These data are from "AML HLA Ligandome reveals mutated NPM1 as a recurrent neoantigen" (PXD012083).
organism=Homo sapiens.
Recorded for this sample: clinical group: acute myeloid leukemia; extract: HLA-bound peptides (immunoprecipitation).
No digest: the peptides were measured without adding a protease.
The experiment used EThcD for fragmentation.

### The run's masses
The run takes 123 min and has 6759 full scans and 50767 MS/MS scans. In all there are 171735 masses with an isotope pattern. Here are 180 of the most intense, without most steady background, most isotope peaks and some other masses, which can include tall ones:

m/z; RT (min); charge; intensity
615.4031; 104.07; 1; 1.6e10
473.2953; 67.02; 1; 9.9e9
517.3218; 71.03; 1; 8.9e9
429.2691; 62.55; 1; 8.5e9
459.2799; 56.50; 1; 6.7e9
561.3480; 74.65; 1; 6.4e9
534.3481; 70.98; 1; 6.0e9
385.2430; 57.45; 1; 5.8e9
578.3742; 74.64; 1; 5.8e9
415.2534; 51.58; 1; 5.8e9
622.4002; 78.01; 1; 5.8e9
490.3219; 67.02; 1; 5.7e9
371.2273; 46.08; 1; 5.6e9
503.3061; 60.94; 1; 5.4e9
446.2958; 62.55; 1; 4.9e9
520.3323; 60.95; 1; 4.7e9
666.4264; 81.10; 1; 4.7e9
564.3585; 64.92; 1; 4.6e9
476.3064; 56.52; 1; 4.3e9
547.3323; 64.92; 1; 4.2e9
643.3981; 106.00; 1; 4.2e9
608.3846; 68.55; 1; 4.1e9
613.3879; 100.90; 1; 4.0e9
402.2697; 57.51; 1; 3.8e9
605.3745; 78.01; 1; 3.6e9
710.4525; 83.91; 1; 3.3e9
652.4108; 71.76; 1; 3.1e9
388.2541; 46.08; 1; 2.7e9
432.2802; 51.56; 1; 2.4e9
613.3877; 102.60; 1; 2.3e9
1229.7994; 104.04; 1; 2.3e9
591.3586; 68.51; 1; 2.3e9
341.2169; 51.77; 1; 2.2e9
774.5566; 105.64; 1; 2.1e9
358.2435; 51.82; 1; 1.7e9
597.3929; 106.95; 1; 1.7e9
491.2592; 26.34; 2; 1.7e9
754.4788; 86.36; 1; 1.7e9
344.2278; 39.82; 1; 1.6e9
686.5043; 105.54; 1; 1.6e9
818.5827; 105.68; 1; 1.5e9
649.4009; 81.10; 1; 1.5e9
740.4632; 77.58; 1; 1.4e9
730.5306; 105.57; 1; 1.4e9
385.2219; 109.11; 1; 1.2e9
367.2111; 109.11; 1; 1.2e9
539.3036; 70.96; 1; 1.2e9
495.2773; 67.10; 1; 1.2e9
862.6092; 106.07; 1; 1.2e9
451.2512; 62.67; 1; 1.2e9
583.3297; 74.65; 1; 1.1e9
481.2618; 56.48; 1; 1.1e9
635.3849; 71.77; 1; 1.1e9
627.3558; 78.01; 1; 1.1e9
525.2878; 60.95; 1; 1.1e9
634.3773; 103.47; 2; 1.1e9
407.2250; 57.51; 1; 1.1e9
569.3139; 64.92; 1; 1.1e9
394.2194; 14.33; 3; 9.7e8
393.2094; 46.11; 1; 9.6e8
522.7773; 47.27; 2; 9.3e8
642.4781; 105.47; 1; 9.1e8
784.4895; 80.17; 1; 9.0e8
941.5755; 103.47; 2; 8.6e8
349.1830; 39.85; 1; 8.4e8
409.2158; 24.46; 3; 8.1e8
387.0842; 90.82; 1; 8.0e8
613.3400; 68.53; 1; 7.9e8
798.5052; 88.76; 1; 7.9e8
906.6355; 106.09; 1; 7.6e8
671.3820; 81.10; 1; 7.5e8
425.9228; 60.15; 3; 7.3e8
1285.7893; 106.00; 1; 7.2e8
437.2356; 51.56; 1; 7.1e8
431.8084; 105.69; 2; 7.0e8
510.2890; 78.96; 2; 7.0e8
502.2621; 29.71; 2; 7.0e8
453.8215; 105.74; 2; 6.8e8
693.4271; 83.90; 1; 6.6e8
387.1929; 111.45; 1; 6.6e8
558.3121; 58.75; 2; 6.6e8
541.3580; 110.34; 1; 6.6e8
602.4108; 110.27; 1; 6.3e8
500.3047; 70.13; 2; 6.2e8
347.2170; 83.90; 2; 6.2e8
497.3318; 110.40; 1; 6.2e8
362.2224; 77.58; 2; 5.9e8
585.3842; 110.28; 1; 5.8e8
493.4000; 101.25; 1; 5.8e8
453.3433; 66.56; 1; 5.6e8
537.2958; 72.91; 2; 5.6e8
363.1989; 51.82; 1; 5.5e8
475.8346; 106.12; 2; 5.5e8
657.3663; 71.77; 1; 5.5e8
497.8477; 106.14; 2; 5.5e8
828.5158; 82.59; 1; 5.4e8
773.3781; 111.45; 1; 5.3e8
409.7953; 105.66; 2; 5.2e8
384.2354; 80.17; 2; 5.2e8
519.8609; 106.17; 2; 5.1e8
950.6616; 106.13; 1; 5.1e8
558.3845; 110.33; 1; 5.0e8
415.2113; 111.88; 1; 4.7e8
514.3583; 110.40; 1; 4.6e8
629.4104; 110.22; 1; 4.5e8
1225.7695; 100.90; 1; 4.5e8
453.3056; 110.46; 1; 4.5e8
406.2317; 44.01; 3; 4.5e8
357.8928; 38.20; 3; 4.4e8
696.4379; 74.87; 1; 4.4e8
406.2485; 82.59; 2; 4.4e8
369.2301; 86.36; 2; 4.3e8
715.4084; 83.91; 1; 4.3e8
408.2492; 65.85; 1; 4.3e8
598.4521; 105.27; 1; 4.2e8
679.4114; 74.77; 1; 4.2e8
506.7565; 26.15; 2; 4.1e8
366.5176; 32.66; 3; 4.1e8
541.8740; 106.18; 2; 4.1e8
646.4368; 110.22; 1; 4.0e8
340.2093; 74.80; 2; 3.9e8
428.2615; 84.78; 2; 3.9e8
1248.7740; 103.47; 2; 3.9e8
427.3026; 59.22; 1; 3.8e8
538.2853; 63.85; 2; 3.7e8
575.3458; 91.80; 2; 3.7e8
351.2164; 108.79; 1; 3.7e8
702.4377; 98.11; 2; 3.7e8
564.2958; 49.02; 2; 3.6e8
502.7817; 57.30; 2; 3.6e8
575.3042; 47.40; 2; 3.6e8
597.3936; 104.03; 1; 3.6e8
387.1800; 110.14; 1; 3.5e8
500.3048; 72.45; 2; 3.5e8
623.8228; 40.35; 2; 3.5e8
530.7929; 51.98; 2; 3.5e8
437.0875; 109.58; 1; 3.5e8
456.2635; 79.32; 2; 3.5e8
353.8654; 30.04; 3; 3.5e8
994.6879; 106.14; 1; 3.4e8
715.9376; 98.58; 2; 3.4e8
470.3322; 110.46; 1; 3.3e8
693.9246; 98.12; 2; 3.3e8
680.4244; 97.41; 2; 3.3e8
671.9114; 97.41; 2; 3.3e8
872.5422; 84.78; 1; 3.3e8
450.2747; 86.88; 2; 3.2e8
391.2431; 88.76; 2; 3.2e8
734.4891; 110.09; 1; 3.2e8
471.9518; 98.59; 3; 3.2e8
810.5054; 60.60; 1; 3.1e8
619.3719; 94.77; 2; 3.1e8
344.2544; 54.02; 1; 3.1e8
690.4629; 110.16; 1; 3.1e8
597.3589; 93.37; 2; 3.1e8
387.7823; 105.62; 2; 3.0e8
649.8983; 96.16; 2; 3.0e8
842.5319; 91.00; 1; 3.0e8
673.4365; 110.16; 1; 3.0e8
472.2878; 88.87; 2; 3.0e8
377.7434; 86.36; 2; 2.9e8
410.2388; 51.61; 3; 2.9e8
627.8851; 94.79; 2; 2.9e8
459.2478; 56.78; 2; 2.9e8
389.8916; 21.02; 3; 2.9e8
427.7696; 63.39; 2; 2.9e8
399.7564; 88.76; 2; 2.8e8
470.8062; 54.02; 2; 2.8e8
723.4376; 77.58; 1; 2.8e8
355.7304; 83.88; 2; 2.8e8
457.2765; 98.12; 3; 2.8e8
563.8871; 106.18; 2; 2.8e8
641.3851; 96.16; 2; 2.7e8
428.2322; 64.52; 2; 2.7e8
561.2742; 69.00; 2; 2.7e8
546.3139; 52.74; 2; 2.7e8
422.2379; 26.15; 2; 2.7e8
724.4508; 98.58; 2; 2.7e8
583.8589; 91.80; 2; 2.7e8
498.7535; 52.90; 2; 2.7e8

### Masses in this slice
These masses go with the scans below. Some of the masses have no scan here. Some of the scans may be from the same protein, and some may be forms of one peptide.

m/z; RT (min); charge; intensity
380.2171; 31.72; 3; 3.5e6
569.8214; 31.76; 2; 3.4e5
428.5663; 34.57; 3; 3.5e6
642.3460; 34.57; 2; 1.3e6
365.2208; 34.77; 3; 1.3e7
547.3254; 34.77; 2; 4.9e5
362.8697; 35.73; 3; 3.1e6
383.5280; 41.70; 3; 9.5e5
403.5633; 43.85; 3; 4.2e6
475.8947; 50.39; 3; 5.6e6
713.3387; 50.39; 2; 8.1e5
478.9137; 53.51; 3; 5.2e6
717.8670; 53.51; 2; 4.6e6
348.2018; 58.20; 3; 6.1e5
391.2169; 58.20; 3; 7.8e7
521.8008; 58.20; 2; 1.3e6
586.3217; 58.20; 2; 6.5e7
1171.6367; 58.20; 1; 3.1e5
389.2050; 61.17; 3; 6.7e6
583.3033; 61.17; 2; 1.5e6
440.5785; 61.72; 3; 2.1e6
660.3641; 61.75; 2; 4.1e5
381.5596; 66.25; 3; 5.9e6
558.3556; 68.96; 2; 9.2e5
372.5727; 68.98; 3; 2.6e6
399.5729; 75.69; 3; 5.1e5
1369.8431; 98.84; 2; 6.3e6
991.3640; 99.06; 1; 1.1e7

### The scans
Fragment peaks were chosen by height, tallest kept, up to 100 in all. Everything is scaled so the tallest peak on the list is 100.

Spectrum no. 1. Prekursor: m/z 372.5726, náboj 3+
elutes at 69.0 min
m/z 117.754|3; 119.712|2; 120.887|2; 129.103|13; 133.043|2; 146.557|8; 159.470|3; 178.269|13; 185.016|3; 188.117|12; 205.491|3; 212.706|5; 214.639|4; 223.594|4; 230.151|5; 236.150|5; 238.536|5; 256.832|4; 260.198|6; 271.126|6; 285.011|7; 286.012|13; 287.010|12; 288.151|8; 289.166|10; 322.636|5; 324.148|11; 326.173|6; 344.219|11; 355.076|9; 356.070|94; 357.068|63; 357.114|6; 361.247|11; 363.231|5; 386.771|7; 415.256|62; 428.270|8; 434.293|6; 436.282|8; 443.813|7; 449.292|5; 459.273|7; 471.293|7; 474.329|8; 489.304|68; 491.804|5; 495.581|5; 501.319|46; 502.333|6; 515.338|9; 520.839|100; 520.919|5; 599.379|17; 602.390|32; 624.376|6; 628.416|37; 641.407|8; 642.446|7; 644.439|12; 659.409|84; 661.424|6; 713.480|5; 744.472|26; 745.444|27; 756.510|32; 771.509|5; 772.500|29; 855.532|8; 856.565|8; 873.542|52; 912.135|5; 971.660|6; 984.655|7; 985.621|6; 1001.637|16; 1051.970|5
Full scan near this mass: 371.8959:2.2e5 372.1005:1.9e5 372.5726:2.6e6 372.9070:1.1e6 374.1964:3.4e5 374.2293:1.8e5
Peaks accounted for:
260.198 → y2 +KL
361.247 → y3 +T
474.329 → y4 +L
644.439 → y6 +IG
386.771 → y7^2 +K
515.338 → z5
628.416 → z6 +I
756.510 → z7 +K
489.304 → c4
602.390 → c5 +I
659.409 → c6 +G
772.500 → c7 +L
873.542 → c8 +T
1001.637 → c9 +K
501.319 → c9^2
344.219 → y3-NH3
326.173 → b3-H2O
624.376 → b6-H2O
Peptide call: ETIKIGLTKL
Reliability: 99%
Source protein: Kinesin-like protein KIF11 (KIF11, P52732)

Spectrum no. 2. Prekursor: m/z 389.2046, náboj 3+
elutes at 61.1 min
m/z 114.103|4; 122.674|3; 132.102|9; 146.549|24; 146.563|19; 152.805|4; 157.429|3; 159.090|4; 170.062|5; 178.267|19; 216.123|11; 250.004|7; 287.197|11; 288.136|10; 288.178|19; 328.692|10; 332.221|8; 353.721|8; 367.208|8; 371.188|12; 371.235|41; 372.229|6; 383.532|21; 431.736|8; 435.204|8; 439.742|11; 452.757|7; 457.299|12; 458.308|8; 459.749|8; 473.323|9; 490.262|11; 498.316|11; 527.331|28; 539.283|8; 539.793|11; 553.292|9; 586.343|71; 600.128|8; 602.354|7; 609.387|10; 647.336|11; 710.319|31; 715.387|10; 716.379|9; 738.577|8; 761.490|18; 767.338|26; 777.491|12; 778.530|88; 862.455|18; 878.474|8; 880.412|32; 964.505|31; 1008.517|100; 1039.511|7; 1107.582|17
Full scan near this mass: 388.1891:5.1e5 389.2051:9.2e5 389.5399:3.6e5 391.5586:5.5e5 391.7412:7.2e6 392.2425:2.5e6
Peaks accounted for:
473.323 → y4
602.354 → y5 +E
878.474 → y7 +FE
439.742 → y7^2
490.262 → y8^2 +T
287.197 → z2 +KR
457.299 → z4 +GI
586.343 → z5 +E
715.387 → z6 +E
862.455 → z7 +F
431.736 → z7^2
288.136 → b2 +WT
435.204 → b3 +F
710.319 → c5
767.338 → c6 +G
880.412 → c7 +I
1008.517 → c8 +K
458.308 → z4+H
964.505 → z8+H
383.532 → prec-NH3^3
159.090 → imm(W)
Peptide call: WTFEEGIKR
Reliability: 99%
Source protein: Pre-mRNA-processing factor 39 (PRPF39, Q86UA1)

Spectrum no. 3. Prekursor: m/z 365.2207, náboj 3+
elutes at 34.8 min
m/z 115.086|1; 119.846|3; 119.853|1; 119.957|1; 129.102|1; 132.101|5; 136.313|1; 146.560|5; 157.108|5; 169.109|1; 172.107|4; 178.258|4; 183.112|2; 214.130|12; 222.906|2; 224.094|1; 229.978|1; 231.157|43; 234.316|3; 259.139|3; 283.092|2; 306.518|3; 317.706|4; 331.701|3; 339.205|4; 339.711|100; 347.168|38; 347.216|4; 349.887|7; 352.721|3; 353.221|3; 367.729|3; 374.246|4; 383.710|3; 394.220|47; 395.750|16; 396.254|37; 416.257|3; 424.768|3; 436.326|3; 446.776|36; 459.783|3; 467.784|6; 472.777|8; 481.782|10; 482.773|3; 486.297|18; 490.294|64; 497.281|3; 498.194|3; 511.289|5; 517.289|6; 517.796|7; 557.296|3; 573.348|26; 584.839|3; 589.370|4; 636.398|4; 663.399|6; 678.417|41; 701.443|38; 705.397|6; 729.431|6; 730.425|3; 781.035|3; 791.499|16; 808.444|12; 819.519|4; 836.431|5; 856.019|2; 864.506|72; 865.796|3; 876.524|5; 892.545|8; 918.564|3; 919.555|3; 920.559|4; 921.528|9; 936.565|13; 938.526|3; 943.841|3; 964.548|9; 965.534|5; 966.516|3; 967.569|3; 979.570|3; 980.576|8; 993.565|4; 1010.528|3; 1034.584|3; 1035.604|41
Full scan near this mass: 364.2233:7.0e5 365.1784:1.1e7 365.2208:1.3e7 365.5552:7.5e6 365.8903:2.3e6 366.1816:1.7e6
Peaks accounted for:
132.101 → y1 +L
589.370 → y5
573.348 → z5
701.443 → z6 +K
864.506 → z7 +Y
921.528 → z8 +G
214.130 → b2 +RG
481.782 → b8^2
231.157 → c2 +RG
394.220 → c3 +Y
678.417 → c5 +KR
339.711 → c5^2
791.499 → c6 +L
396.254 → c6^2
892.545 → c7 +T
446.776 → c7^2
490.294 → c8^2 +S
472.777 → b8-H2O^2
Peptide call: RGYKRLTSL
Reliability: 99%
Source protein: Zinc finger E-box-binding homeobox 2 (ZEB2, O60315)

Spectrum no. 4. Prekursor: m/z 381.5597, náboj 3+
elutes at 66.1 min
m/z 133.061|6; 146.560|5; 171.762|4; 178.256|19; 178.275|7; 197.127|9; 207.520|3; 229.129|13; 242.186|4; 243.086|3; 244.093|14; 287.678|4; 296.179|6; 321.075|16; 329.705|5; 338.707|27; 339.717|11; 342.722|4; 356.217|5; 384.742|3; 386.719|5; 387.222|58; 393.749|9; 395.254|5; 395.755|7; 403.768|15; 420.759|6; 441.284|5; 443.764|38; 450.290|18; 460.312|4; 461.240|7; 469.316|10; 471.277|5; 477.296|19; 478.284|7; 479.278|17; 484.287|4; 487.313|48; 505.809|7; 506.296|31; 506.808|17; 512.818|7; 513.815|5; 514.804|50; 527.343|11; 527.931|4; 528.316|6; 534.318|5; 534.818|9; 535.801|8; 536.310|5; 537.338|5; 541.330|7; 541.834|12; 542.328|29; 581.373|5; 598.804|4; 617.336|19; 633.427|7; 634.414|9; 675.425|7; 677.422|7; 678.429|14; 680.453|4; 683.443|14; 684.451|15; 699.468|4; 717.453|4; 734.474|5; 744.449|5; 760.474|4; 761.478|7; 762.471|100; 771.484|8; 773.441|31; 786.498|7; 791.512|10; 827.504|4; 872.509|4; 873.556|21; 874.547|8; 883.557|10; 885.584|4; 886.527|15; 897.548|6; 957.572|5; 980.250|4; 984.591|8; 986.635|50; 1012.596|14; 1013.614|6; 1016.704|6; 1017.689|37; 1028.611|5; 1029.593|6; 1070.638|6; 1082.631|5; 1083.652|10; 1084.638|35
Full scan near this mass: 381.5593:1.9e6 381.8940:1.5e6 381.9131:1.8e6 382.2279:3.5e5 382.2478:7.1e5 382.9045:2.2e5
Peaks accounted for:
699.468 → y6
786.498 → y7 +S
393.749 → y7^2
450.290 → y8^2 +L
527.343 → z5
683.443 → z6 +R
883.557 → z8 +LS
244.093 → b2 +DQ
506.296 → b9^2
133.061 → c1 +D
461.240 → c4 +QLS
617.336 → c5 +R
773.441 → c6 +R
387.222 → c6^2
886.527 → c7 +L
443.764 → c7^2
957.572 → c8 +A
479.278 → c8^2
1028.611 → c9 +A
514.804 → c9^2
384.742 → y7-H2O^2
441.284 → y8-H2O^2
505.809 → y9-NH3^2
684.451 → z6+H
771.484 → z7+H
Peptide call: DQLSRRLAAL
Reliability: 99%
Source protein: Charged multivesicular body protein 1a (CHMP1A, Q9HD42)

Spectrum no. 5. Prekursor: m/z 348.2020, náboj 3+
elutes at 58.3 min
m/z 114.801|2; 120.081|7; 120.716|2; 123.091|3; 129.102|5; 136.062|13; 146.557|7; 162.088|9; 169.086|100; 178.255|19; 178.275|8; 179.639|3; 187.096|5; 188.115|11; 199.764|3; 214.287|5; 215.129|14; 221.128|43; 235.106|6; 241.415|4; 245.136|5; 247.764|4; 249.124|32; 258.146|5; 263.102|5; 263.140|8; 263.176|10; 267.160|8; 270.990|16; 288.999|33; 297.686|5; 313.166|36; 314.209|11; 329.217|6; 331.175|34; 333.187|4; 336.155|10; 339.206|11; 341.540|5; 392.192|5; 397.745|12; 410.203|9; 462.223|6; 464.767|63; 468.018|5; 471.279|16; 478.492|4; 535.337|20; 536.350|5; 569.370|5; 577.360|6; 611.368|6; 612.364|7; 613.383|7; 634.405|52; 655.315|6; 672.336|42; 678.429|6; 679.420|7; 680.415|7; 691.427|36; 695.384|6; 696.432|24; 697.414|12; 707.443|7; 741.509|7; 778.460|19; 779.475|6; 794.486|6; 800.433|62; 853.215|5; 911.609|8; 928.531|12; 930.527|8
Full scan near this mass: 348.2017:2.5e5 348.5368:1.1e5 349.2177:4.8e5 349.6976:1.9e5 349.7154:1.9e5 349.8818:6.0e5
Peaks accounted for:
707.443 → y6
794.486 → y7 +S
397.745 → y7^2
471.279 → y8^2 +F
535.337 → z4
634.405 → z5 +V
691.427 → z6 +G
778.460 → z7 +S
249.124 → b2 +TF
336.155 → b3 +S
655.315 → b6 +GVY
410.203 → c4
672.336 → c6 +VY
800.433 → c7 +K
928.531 → c8 +K
464.767 → c8^2
221.128 → a2
263.140 → int VY
120.081 → imm(F)
Peptide call: TFSGVYKKL
Reliability: 99%
Source protein: Small ribosomal subunit protein eS7 (RPS7, P62081)

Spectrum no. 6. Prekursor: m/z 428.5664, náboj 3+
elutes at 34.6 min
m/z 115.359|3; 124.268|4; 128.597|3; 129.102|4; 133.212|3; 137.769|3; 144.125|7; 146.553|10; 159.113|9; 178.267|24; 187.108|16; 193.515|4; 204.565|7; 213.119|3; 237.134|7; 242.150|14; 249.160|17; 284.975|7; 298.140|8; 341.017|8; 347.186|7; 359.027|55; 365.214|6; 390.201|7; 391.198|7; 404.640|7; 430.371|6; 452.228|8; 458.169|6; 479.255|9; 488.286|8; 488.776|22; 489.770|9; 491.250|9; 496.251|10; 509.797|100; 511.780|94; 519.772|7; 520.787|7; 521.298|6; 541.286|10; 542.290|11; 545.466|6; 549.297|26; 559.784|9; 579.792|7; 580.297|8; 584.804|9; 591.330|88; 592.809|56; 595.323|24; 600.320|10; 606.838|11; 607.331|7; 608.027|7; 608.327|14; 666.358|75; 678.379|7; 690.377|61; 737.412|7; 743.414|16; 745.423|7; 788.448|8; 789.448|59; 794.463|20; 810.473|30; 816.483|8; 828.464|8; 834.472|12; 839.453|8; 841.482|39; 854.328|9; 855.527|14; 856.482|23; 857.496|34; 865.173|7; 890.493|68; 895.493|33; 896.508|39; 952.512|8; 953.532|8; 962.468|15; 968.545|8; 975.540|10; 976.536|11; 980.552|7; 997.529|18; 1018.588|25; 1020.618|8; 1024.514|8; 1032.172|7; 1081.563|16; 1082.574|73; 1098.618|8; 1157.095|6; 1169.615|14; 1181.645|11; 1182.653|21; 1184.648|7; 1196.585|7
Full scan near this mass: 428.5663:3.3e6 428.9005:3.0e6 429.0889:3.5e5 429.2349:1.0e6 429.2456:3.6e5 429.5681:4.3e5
Peaks accounted for:
810.473 → y7
968.545 → y9 +GT
549.297 → y10^2 +E
592.809 → y11^2 +S
496.251 → z4
595.323 → z5 +V
666.358 → z6 +A
794.463 → z7 +K
895.493 → z8 +T
952.512 → z9 +G
1081.563 → z10 +E
541.286 → z10^2
584.804 → z11^2 +S
187.108 → b2 +VS
390.201 → c4
491.250 → c5 +T
690.377 → c7 +KA
789.448 → c8 +V
890.493 → c9 +T
1018.588 → c10 +K
509.797 → c10^2
1181.645 → c11 +Y
591.330 → c11^2
896.508 → z8+H
953.532 → z9+H
1082.574 → z10+H
298.140 → b3-H2O
159.113 → a2
Peptide call: VSEGTKAVTKYT
Reliability: 99%
Source protein: Histone H2B type 1-H (H2BC9, Q93079) (or a close relative)

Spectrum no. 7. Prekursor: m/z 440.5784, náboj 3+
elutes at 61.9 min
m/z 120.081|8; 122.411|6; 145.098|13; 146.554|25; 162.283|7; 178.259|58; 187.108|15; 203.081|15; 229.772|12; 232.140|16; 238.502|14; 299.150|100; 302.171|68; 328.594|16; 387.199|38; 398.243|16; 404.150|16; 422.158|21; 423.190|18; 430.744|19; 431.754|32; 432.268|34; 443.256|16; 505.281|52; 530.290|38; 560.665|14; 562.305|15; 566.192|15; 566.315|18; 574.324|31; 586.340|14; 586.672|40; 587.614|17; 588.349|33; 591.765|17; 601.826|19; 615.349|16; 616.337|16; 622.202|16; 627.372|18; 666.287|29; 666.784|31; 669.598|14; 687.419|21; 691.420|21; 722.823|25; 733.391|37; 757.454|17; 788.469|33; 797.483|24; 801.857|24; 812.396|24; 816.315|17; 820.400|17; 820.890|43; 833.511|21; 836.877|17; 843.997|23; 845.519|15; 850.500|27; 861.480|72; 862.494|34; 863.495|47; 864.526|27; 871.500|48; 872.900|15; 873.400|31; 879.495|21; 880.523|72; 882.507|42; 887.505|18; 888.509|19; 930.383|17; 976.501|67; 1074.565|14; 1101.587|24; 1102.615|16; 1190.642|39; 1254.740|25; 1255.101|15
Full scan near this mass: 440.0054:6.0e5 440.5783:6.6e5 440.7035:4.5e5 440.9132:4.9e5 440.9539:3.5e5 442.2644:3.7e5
Peaks accounted for:
574.324 → y10^2
232.140 → z2 +TK
588.349 → z5 +KDL
687.419 → z6 +V
887.505 → z8 +AE
566.315 → z10^2 +FP
601.826 → z11^2 +A
505.281 → c5
733.391 → c7 +EV
861.480 → c8 +K
976.501 → c9 +D
1190.642 → c11 +LT
443.256 → y8-H2O^2
888.509 → z8+H
145.098 → a2
120.081 → imm(F)
Peptide call: TAFPAEVKDLTK
Reliability: 99%
Source protein: Dedicator of cytokinesis protein 11 (DOCK11, Q5JSL3)

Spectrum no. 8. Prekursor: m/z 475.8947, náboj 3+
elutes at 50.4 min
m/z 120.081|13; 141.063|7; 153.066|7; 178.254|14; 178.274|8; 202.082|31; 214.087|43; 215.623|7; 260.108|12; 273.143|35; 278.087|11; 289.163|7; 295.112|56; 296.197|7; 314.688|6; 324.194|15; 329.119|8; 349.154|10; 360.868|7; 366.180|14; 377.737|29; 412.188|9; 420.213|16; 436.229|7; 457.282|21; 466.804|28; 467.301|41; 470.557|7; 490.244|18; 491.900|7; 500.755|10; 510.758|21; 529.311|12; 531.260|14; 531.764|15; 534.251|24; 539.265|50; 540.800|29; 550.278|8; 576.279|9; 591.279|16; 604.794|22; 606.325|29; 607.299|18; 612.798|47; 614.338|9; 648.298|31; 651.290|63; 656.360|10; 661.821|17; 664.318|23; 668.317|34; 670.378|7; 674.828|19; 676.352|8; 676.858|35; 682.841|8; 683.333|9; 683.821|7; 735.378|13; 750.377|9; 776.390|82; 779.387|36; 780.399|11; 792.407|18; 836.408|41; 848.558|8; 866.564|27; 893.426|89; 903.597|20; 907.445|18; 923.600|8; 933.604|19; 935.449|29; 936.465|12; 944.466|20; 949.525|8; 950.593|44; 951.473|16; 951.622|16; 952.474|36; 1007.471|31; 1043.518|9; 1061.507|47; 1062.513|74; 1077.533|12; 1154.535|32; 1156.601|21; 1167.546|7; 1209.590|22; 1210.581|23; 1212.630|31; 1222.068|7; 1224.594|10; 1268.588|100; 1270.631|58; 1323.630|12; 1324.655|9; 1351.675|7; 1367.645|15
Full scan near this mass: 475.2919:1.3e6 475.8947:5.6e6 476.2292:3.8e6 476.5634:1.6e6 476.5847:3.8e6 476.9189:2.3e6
Peaks accounted for:
289.163 → y3 +GGR
436.229 → y4 +F
550.278 → y5 +N
607.299 → y6 +G
664.318 → y7 +G
792.407 → y8 +K
510.758 → y10^2 +PM
1077.533 → y11 +G
539.265 → y11^2
1224.594 → y12 +F
612.798 → y12^2
273.143 → z3 +GGR
420.213 → z4 +F
534.251 → z5 +N
591.279 → z6 +G
648.298 → z7 +G
776.390 → z8 +K
907.445 → z9 +M
1061.507 → z11 +GP
531.260 → z11^2
604.794 → z12^2 +F
661.821 → z13^2 +N
202.082 → b2 +SN
349.154 → b3 +F
366.180 → c3 +SNF
651.290 → c6 +GPM
779.387 → c7 +K
836.408 → c8 +G
893.426 → c9 +G
1007.471 → c10 +N
1154.535 → c11 +F
1268.588 → c13 +GG
1062.513 → z11+H
1209.590 → z12+H
1323.630 → z13+H
120.081 → imm(F)
531.764 → z11^2 isotope
Peptide call: SNFGPMKGGNFGGR
Reliability: 99%
Source protein: Heterogeneous nuclear ribonucleoprotein A1 (HNRNPA1, P09651) (or a close relative)

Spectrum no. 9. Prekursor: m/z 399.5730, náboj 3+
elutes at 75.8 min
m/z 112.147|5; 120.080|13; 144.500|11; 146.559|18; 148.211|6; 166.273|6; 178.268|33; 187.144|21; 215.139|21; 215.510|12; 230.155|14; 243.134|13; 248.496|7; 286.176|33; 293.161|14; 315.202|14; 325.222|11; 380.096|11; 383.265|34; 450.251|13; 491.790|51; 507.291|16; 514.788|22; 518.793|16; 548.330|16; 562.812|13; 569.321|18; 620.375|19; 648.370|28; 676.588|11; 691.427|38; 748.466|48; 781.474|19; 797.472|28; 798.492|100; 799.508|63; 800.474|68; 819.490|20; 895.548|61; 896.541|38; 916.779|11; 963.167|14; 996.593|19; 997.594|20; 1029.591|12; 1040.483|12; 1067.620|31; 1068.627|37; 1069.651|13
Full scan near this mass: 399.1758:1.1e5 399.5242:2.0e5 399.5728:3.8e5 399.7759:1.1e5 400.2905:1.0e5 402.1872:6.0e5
Peaks accounted for:
491.790 → y8^2
548.330 → y9^2 +L
450.251 → z4
691.427 → z6 +LK
819.490 → z7 +Q
215.139 → b2 +TL
507.291 → c4
620.375 → c5 +L
748.466 → c6 +K
895.548 → c7 +F
996.593 → c8 +T
1067.620 → c9 +A
187.144 → a2
120.080 → imm(F)
997.594 → c8 isotope
1068.627 → c9 isotope
Peptide call: TLFQLKFTAK
Reliability: 99%
Source protein: Charged multivesicular body protein 1a (CHMP1A, Q9HD42)

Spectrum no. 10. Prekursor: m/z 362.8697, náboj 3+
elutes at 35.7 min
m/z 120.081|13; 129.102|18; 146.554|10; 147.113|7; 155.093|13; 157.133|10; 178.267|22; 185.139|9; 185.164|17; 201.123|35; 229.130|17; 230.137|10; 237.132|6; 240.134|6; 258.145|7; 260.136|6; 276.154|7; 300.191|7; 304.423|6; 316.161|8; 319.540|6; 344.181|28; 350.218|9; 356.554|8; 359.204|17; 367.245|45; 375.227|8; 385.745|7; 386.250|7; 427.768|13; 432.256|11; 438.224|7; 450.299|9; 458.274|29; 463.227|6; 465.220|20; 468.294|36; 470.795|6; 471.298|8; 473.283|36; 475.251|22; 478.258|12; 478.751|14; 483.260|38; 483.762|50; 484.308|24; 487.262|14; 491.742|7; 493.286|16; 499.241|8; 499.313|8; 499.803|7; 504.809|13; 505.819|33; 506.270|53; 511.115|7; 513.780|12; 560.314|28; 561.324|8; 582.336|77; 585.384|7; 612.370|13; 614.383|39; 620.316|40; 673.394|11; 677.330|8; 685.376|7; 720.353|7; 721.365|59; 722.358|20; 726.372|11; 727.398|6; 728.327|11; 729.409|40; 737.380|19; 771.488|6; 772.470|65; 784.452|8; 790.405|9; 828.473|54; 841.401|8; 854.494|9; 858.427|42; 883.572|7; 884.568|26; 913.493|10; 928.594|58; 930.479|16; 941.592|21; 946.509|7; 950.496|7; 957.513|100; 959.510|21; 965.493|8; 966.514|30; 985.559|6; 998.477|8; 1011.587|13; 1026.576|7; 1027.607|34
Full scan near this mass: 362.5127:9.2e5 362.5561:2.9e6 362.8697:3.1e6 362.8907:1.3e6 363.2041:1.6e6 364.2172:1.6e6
Peaks accounted for:
147.113 → y1 +K
276.154 → y2 +E
737.380 → y6
487.262 → y8^2 +VH
260.136 → z2 +EK
721.365 → z6
858.427 → z7 +H
350.218 → b3 +LVH
367.245 → c3 +LVH
828.473 → c7
957.513 → c8 +E
129.102 → y1-H2O
258.145 → y2-H2O
720.353 → y6-NH3
478.258 → y8-H2O^2
478.751 → y8-NH3^2
560.314 → b5-NH3
185.164 → a2
120.081 → imm(F)
Peptide call: LVHQVFSEK
Reliability: 70%
Source protein: FERM and PDZ domain-containing protein 2 (FRMPD2, Q68DX3), if the peptide is right

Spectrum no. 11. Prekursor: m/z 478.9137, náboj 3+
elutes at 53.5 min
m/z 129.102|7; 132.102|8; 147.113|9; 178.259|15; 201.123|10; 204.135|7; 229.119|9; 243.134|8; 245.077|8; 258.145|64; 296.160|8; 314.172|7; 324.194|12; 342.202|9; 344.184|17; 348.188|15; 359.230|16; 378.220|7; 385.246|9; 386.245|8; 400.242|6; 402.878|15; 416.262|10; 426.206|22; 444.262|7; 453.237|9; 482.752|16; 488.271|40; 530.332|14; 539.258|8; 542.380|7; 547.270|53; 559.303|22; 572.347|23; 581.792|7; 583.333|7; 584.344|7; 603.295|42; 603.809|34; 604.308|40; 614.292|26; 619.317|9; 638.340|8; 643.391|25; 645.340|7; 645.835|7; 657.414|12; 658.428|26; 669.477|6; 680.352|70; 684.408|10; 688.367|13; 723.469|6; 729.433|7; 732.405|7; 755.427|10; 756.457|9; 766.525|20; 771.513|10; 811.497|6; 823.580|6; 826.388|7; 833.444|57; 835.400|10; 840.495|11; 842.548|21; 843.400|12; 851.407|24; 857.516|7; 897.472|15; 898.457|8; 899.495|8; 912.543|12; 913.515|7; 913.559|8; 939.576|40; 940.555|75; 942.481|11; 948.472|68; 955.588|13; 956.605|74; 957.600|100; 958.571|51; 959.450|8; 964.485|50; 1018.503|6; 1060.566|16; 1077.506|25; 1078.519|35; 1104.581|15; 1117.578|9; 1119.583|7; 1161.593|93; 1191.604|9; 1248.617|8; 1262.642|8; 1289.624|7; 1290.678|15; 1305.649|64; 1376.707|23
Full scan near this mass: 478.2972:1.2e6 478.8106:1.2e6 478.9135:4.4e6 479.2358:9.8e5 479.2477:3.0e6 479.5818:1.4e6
Peaks accounted for:
147.113 → y1 +K
204.135 → y2 +G
348.188 → y4 +GS
619.317 → y6 +DR
851.407 → y8 +MT
426.206 → y8^2
964.485 → y9 +I
482.752 → y9^2
547.270 → y10^2 +E
603.809 → y11^2 +I
402.878 → y11^3
603.295 → z6
1077.506 → z10
539.258 → z10^2
645.340 → z12^2 +VI
229.119 → b2 +EV
342.202 → b3 +I
359.230 → c3 +EVI
488.271 → c4 +E
732.405 → c6 +IM
833.444 → c7 +T
948.472 → c8 +D
1104.581 → c9 +R
1161.593 → c10 +G
1248.617 → c11 +S
1305.649 → c12 +G
129.102 → y1-H2O
604.308 → z6+H
1078.519 → z10+H
1191.604 → z11+H
1290.678 → z12+H
324.194 → b3-H2O
453.237 → b4-H2O
201.123 → a2
Peptide call: EVIEIMTDRGSGK
Reliability: 99%
Source protein: Heterogeneous nuclear ribonucleoprotein A1 (HNRNPA1, P09651) (or a close relative)

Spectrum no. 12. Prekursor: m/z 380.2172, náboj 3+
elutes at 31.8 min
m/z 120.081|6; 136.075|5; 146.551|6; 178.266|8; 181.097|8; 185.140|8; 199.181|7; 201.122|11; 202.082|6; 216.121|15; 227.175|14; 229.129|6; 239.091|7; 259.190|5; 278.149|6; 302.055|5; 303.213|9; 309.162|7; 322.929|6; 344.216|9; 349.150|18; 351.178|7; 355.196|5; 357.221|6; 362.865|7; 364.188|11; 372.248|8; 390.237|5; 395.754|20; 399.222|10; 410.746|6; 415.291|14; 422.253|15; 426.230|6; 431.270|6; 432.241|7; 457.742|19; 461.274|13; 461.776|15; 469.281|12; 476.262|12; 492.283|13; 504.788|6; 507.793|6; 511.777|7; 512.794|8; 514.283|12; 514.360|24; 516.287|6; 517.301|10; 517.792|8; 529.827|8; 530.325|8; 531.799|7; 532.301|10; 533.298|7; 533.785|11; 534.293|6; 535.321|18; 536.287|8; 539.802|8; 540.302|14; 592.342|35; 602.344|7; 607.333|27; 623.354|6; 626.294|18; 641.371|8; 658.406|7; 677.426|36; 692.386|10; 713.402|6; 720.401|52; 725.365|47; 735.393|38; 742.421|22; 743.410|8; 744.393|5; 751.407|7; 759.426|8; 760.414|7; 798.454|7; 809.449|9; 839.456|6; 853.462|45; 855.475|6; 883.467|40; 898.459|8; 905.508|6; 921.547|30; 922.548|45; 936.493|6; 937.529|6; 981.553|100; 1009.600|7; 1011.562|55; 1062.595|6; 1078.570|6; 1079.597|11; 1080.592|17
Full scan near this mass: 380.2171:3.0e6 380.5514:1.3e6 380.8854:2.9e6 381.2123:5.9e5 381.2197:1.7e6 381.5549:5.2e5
Peaks accounted for:
303.213 → y2 +KR
395.754 → y6^2
469.281 → y7^2 +F
512.794 → y8^2 +S
415.291 → z3 +KKR
514.360 → z4 +V
677.426 → z5 +Y
921.547 → z7 +FP
461.274 → z7^2
504.788 → z8^2 +S
202.082 → b2 +NS
349.150 → b3 +F
626.294 → c5
725.365 → c6 +V
853.462 → c7 +K
981.553 → c8 +K
922.548 → z7+H
120.081 → imm(F)
136.075 → imm(Y)
461.776 → z7^2 isotope
Peptide call: NSFPYVKKR
Reliability: 99%
Source protein: Dedicator of cytokinesis protein 11 (DOCK11, Q5JSL3)

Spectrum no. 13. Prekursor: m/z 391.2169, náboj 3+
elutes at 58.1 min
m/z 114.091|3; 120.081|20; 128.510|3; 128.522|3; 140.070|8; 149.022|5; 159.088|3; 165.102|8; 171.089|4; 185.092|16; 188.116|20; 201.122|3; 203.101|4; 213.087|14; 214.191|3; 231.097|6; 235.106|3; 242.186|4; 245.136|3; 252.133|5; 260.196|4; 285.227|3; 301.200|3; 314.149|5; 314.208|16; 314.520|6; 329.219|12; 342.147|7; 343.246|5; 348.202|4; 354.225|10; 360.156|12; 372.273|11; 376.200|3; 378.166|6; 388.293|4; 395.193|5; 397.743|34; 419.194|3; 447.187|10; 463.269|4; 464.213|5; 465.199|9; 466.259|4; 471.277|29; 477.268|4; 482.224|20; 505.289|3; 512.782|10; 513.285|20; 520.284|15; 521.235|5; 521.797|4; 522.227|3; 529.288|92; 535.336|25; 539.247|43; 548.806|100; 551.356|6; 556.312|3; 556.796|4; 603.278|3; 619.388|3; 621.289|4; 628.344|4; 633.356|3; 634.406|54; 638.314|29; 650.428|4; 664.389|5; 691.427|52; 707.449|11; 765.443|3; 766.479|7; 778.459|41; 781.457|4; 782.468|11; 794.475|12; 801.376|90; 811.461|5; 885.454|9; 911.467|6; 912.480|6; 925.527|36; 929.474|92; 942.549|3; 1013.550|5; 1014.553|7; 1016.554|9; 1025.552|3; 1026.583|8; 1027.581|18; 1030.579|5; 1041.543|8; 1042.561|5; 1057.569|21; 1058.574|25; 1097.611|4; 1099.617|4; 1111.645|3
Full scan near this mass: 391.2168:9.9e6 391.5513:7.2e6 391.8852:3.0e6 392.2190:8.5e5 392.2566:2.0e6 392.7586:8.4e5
Relative to scan 5, this peptide measures about 129.04 Da heavier. The peaks in common include scan 5's y6, y7, y7^2, y8^2, z4, z5, z6 and z7. Moved by the same mass: scan 5's b2 to 378.166 (b3 here), b3 to 465.199 (b4 here), c4 to 539.247 (c5 here), c6 to 801.376 (c7 here), c7 to 929.474 (c8 here).
Peaks accounted for:
260.196 → y2 +KL
388.293 → y3 +K
551.356 → y4 +Y
650.428 → y5 +V
707.449 → y6 +G
354.225 → y6^2
794.475 → y7 +S
397.743 → y7^2
471.277 → y8^2 +F
314.520 → y8^3
521.797 → y9^2 +T
348.202 → y9^3
372.273 → z3 +KKL
535.336 → z4 +Y
634.406 → z5 +V
691.427 → z6 +G
778.459 → z7 +S
925.527 → z8 +F
463.269 → z8^2
1026.583 → z9 +T
231.097 → b2 +ET
378.166 → b3 +F
465.199 → b4 +S
621.289 → b6 +GV
395.193 → c3 +ETF
482.224 → c4 +S
539.247 → c5 +G
638.314 → c6 +V
801.376 → c7 +Y
929.474 → c8 +K
1057.569 → c9 +K
529.288 → c9^2
114.091 → y1-H2O
242.186 → y2-H2O
513.285 → y9-NH3^2
1027.581 → z9+H
213.087 → b2-H2O
360.156 → b3-H2O
447.187 → b4-H2O
603.278 → b6-H2O
203.101 → a2
235.106 → int FS
120.081 → imm(F)
1058.574 → c9 isotope
Peptide call: ETFSGVYKKL
Reliability: 99%
Source protein: Small ribosomal subunit protein eS7 (RPS7, P62081)

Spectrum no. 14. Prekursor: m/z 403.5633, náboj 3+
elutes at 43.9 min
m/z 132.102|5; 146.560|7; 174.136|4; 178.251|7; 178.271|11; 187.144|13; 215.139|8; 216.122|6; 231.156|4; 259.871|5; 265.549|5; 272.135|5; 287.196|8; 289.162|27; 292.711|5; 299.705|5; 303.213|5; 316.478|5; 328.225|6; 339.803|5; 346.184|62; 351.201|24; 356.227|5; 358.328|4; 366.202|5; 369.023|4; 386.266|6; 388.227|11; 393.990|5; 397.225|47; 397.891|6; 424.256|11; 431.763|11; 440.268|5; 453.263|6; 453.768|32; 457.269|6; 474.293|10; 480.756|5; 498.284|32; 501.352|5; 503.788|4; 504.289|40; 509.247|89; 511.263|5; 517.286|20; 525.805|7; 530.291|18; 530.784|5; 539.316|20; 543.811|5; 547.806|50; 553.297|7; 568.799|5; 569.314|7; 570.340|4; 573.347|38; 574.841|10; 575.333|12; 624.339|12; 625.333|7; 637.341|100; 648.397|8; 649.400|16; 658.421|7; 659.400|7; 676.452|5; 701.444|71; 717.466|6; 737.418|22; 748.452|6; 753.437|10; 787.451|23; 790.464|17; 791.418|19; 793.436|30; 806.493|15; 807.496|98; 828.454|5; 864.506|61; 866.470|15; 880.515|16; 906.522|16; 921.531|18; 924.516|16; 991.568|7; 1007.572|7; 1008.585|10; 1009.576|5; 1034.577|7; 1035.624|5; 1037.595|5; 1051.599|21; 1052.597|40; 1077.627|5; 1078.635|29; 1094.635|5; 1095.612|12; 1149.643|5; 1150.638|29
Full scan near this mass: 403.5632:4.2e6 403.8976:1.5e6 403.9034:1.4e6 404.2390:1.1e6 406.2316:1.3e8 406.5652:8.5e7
Compared with scan 3, the neutral mass is about 115.03 Da heavier. The peaks in common include scan 3's y1, z5, z6, z7 and z8. Shifted by that mass, divided by the ion's charge: that scan's c2 to 346.184 (c3 here), c3 to 509.247 (c4 here), c5 to 793.436 (c6 here), c5^2 to 397.225 (c6^2 here), c6 to 906.522 (c7 here).
Peaks accounted for:
132.102 → y1 +L
717.466 → y6
880.515 → y7 +Y
573.347 → z5
701.444 → z6 +K
864.506 → z7 +Y
921.531 → z8 +G
1077.627 → z9 +R
539.316 → z9^2
272.135 → b2 +DR
289.162 → c2 +DR
346.184 → c3 +G
509.247 → c4 +Y
637.341 → c5 +K
793.436 → c6 +R
397.225 → c6^2
906.522 → c7 +L
453.768 → c7^2
1007.572 → c8 +T
504.289 → c8^2
547.806 → c9^2 +S
431.763 → y7-H2O^2
1078.635 → z9+H
530.291 → b9-H2O^2
530.784 → b9-NH3^2
397.891 → prec-NH3^3
187.144 → int LT-CO
215.139 → int LT
Peptide call: DRGYKRLTSL
Reliability: 99%
Source protein: Zinc finger E-box-binding homeobox 2 (ZEB2, O60315)

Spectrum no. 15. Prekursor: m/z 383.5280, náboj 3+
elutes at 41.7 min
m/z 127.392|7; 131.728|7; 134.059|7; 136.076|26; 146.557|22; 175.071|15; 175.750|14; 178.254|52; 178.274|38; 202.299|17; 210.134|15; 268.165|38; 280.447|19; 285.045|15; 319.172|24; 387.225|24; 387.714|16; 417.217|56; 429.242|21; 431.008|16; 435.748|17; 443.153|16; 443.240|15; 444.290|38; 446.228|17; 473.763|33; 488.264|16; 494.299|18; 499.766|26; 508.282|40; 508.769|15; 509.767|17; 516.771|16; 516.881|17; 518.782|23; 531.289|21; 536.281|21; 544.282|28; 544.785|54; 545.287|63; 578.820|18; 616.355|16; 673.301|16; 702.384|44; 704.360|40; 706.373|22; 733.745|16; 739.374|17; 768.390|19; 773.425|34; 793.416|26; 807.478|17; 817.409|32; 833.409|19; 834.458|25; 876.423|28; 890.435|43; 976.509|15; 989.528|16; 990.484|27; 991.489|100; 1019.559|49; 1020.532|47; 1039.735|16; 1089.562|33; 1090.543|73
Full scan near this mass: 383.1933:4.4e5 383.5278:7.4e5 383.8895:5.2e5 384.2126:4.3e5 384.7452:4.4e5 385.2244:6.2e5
Peaks accounted for:
417.217 → y6^2
473.763 → y7^2 +I
446.228 → z3 +WTR
702.384 → z5 +QK
817.409 → z6 +D
704.360 → c6
890.435 → c7 +W
991.489 → c8 +T
508.769 → y8-NH3^2
990.484 → c8-H
175.071 → a2
443.240 → int QKW
Peptide call: DSIDQKWTR
Reliability: 99%
Source protein: 1-phosphatidylinositol 4,5-bisphosphate phosphodiesterase gamma-2 (PLCG2, P16885)

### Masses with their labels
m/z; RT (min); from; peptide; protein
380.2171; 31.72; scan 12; NSFPYVKKR; DOCK11
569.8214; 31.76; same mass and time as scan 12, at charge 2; NSFPYVKKR; DOCK11
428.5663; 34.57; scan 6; VSEGTKAVTKYT; H2BC9 (or a close relative)
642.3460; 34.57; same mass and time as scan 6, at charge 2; VSEGTKAVTKYT; H2BC9 (or a close relative)
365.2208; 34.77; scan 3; RGYKRLTSL; ZEB2
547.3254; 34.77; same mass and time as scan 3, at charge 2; RGYKRLTSL; ZEB2
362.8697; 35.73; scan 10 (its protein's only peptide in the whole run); LVHQVFSEK (uncertain); FRMPD2, if the peptide is right (rests on one peptide)
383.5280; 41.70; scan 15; DSIDQKWTR; PLCG2
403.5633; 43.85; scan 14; DRGYKRLTSL; ZEB2
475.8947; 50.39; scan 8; SNFGPMKGGNFGGR; HNRNPA1 (or a close relative)
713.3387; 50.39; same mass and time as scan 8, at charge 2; SNFGPMKGGNFGGR; HNRNPA1 (or a close relative)
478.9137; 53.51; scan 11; EVIEIMTDRGSGK; HNRNPA1 (or a close relative)
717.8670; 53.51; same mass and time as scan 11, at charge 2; EVIEIMTDRGSGK; HNRNPA1 (or a close relative)
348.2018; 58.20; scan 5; TFSGVYKKL; RPS7
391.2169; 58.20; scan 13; ETFSGVYKKL; RPS7
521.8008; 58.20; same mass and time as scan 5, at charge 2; TFSGVYKKL; RPS7
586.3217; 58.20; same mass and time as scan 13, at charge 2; ETFSGVYKKL; RPS7
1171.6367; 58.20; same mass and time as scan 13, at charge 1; ETFSGVYKKL; RPS7
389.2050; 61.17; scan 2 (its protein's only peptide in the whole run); WTFEEGIKR; PRPF39 (rests on one peptide)
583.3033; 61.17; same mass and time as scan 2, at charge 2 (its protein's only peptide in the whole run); WTFEEGIKR; PRPF39 (rests on one peptide)
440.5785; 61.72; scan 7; TAFPAEVKDLTK; DOCK11
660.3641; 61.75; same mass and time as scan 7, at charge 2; TAFPAEVKDLTK; DOCK11
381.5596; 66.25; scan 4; DQLSRRLAAL; CHMP1A
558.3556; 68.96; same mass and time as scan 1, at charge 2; ETIKIGLTKL; KIF11
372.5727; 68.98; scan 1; ETIKIGLTKL; KIF11
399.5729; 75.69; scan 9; TLFQLKFTAK; CHMP1A
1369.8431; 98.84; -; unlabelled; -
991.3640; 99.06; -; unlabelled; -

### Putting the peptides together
- Scans 3 and 14: 2 peptides of Zinc finger E-box-binding homeobox 2 (ZEB2, O60315). These scans cover residues 217-226 of its 1214 residues.
- Scans 4 and 9: 2 peptides of Charged multivesicular body protein 1a (CHMP1A, Q9HD42). These scans cover residues 4-13 and 185-194 of its 196 residues.
- Scans 5 and 13: 2 peptides of Small ribosomal subunit protein eS7 (RPS7, P62081). These scans cover residues 171-180 of its 194 residues.
- Scans 7 and 12: 2 peptides of Dedicator of cytokinesis protein 11 (DOCK11, Q5JSL3). These scans cover residues 1567-1578 and 1893-1901 of its 2073 residues.
- Scans 8 and 11: 2 peptides of Heterogeneous nuclear ribonucleoprotein A1 (HNRNPA1, P09651). These scans cover residues 132-144 and 323-336 of its 372 residues. Each could also come from a close relative.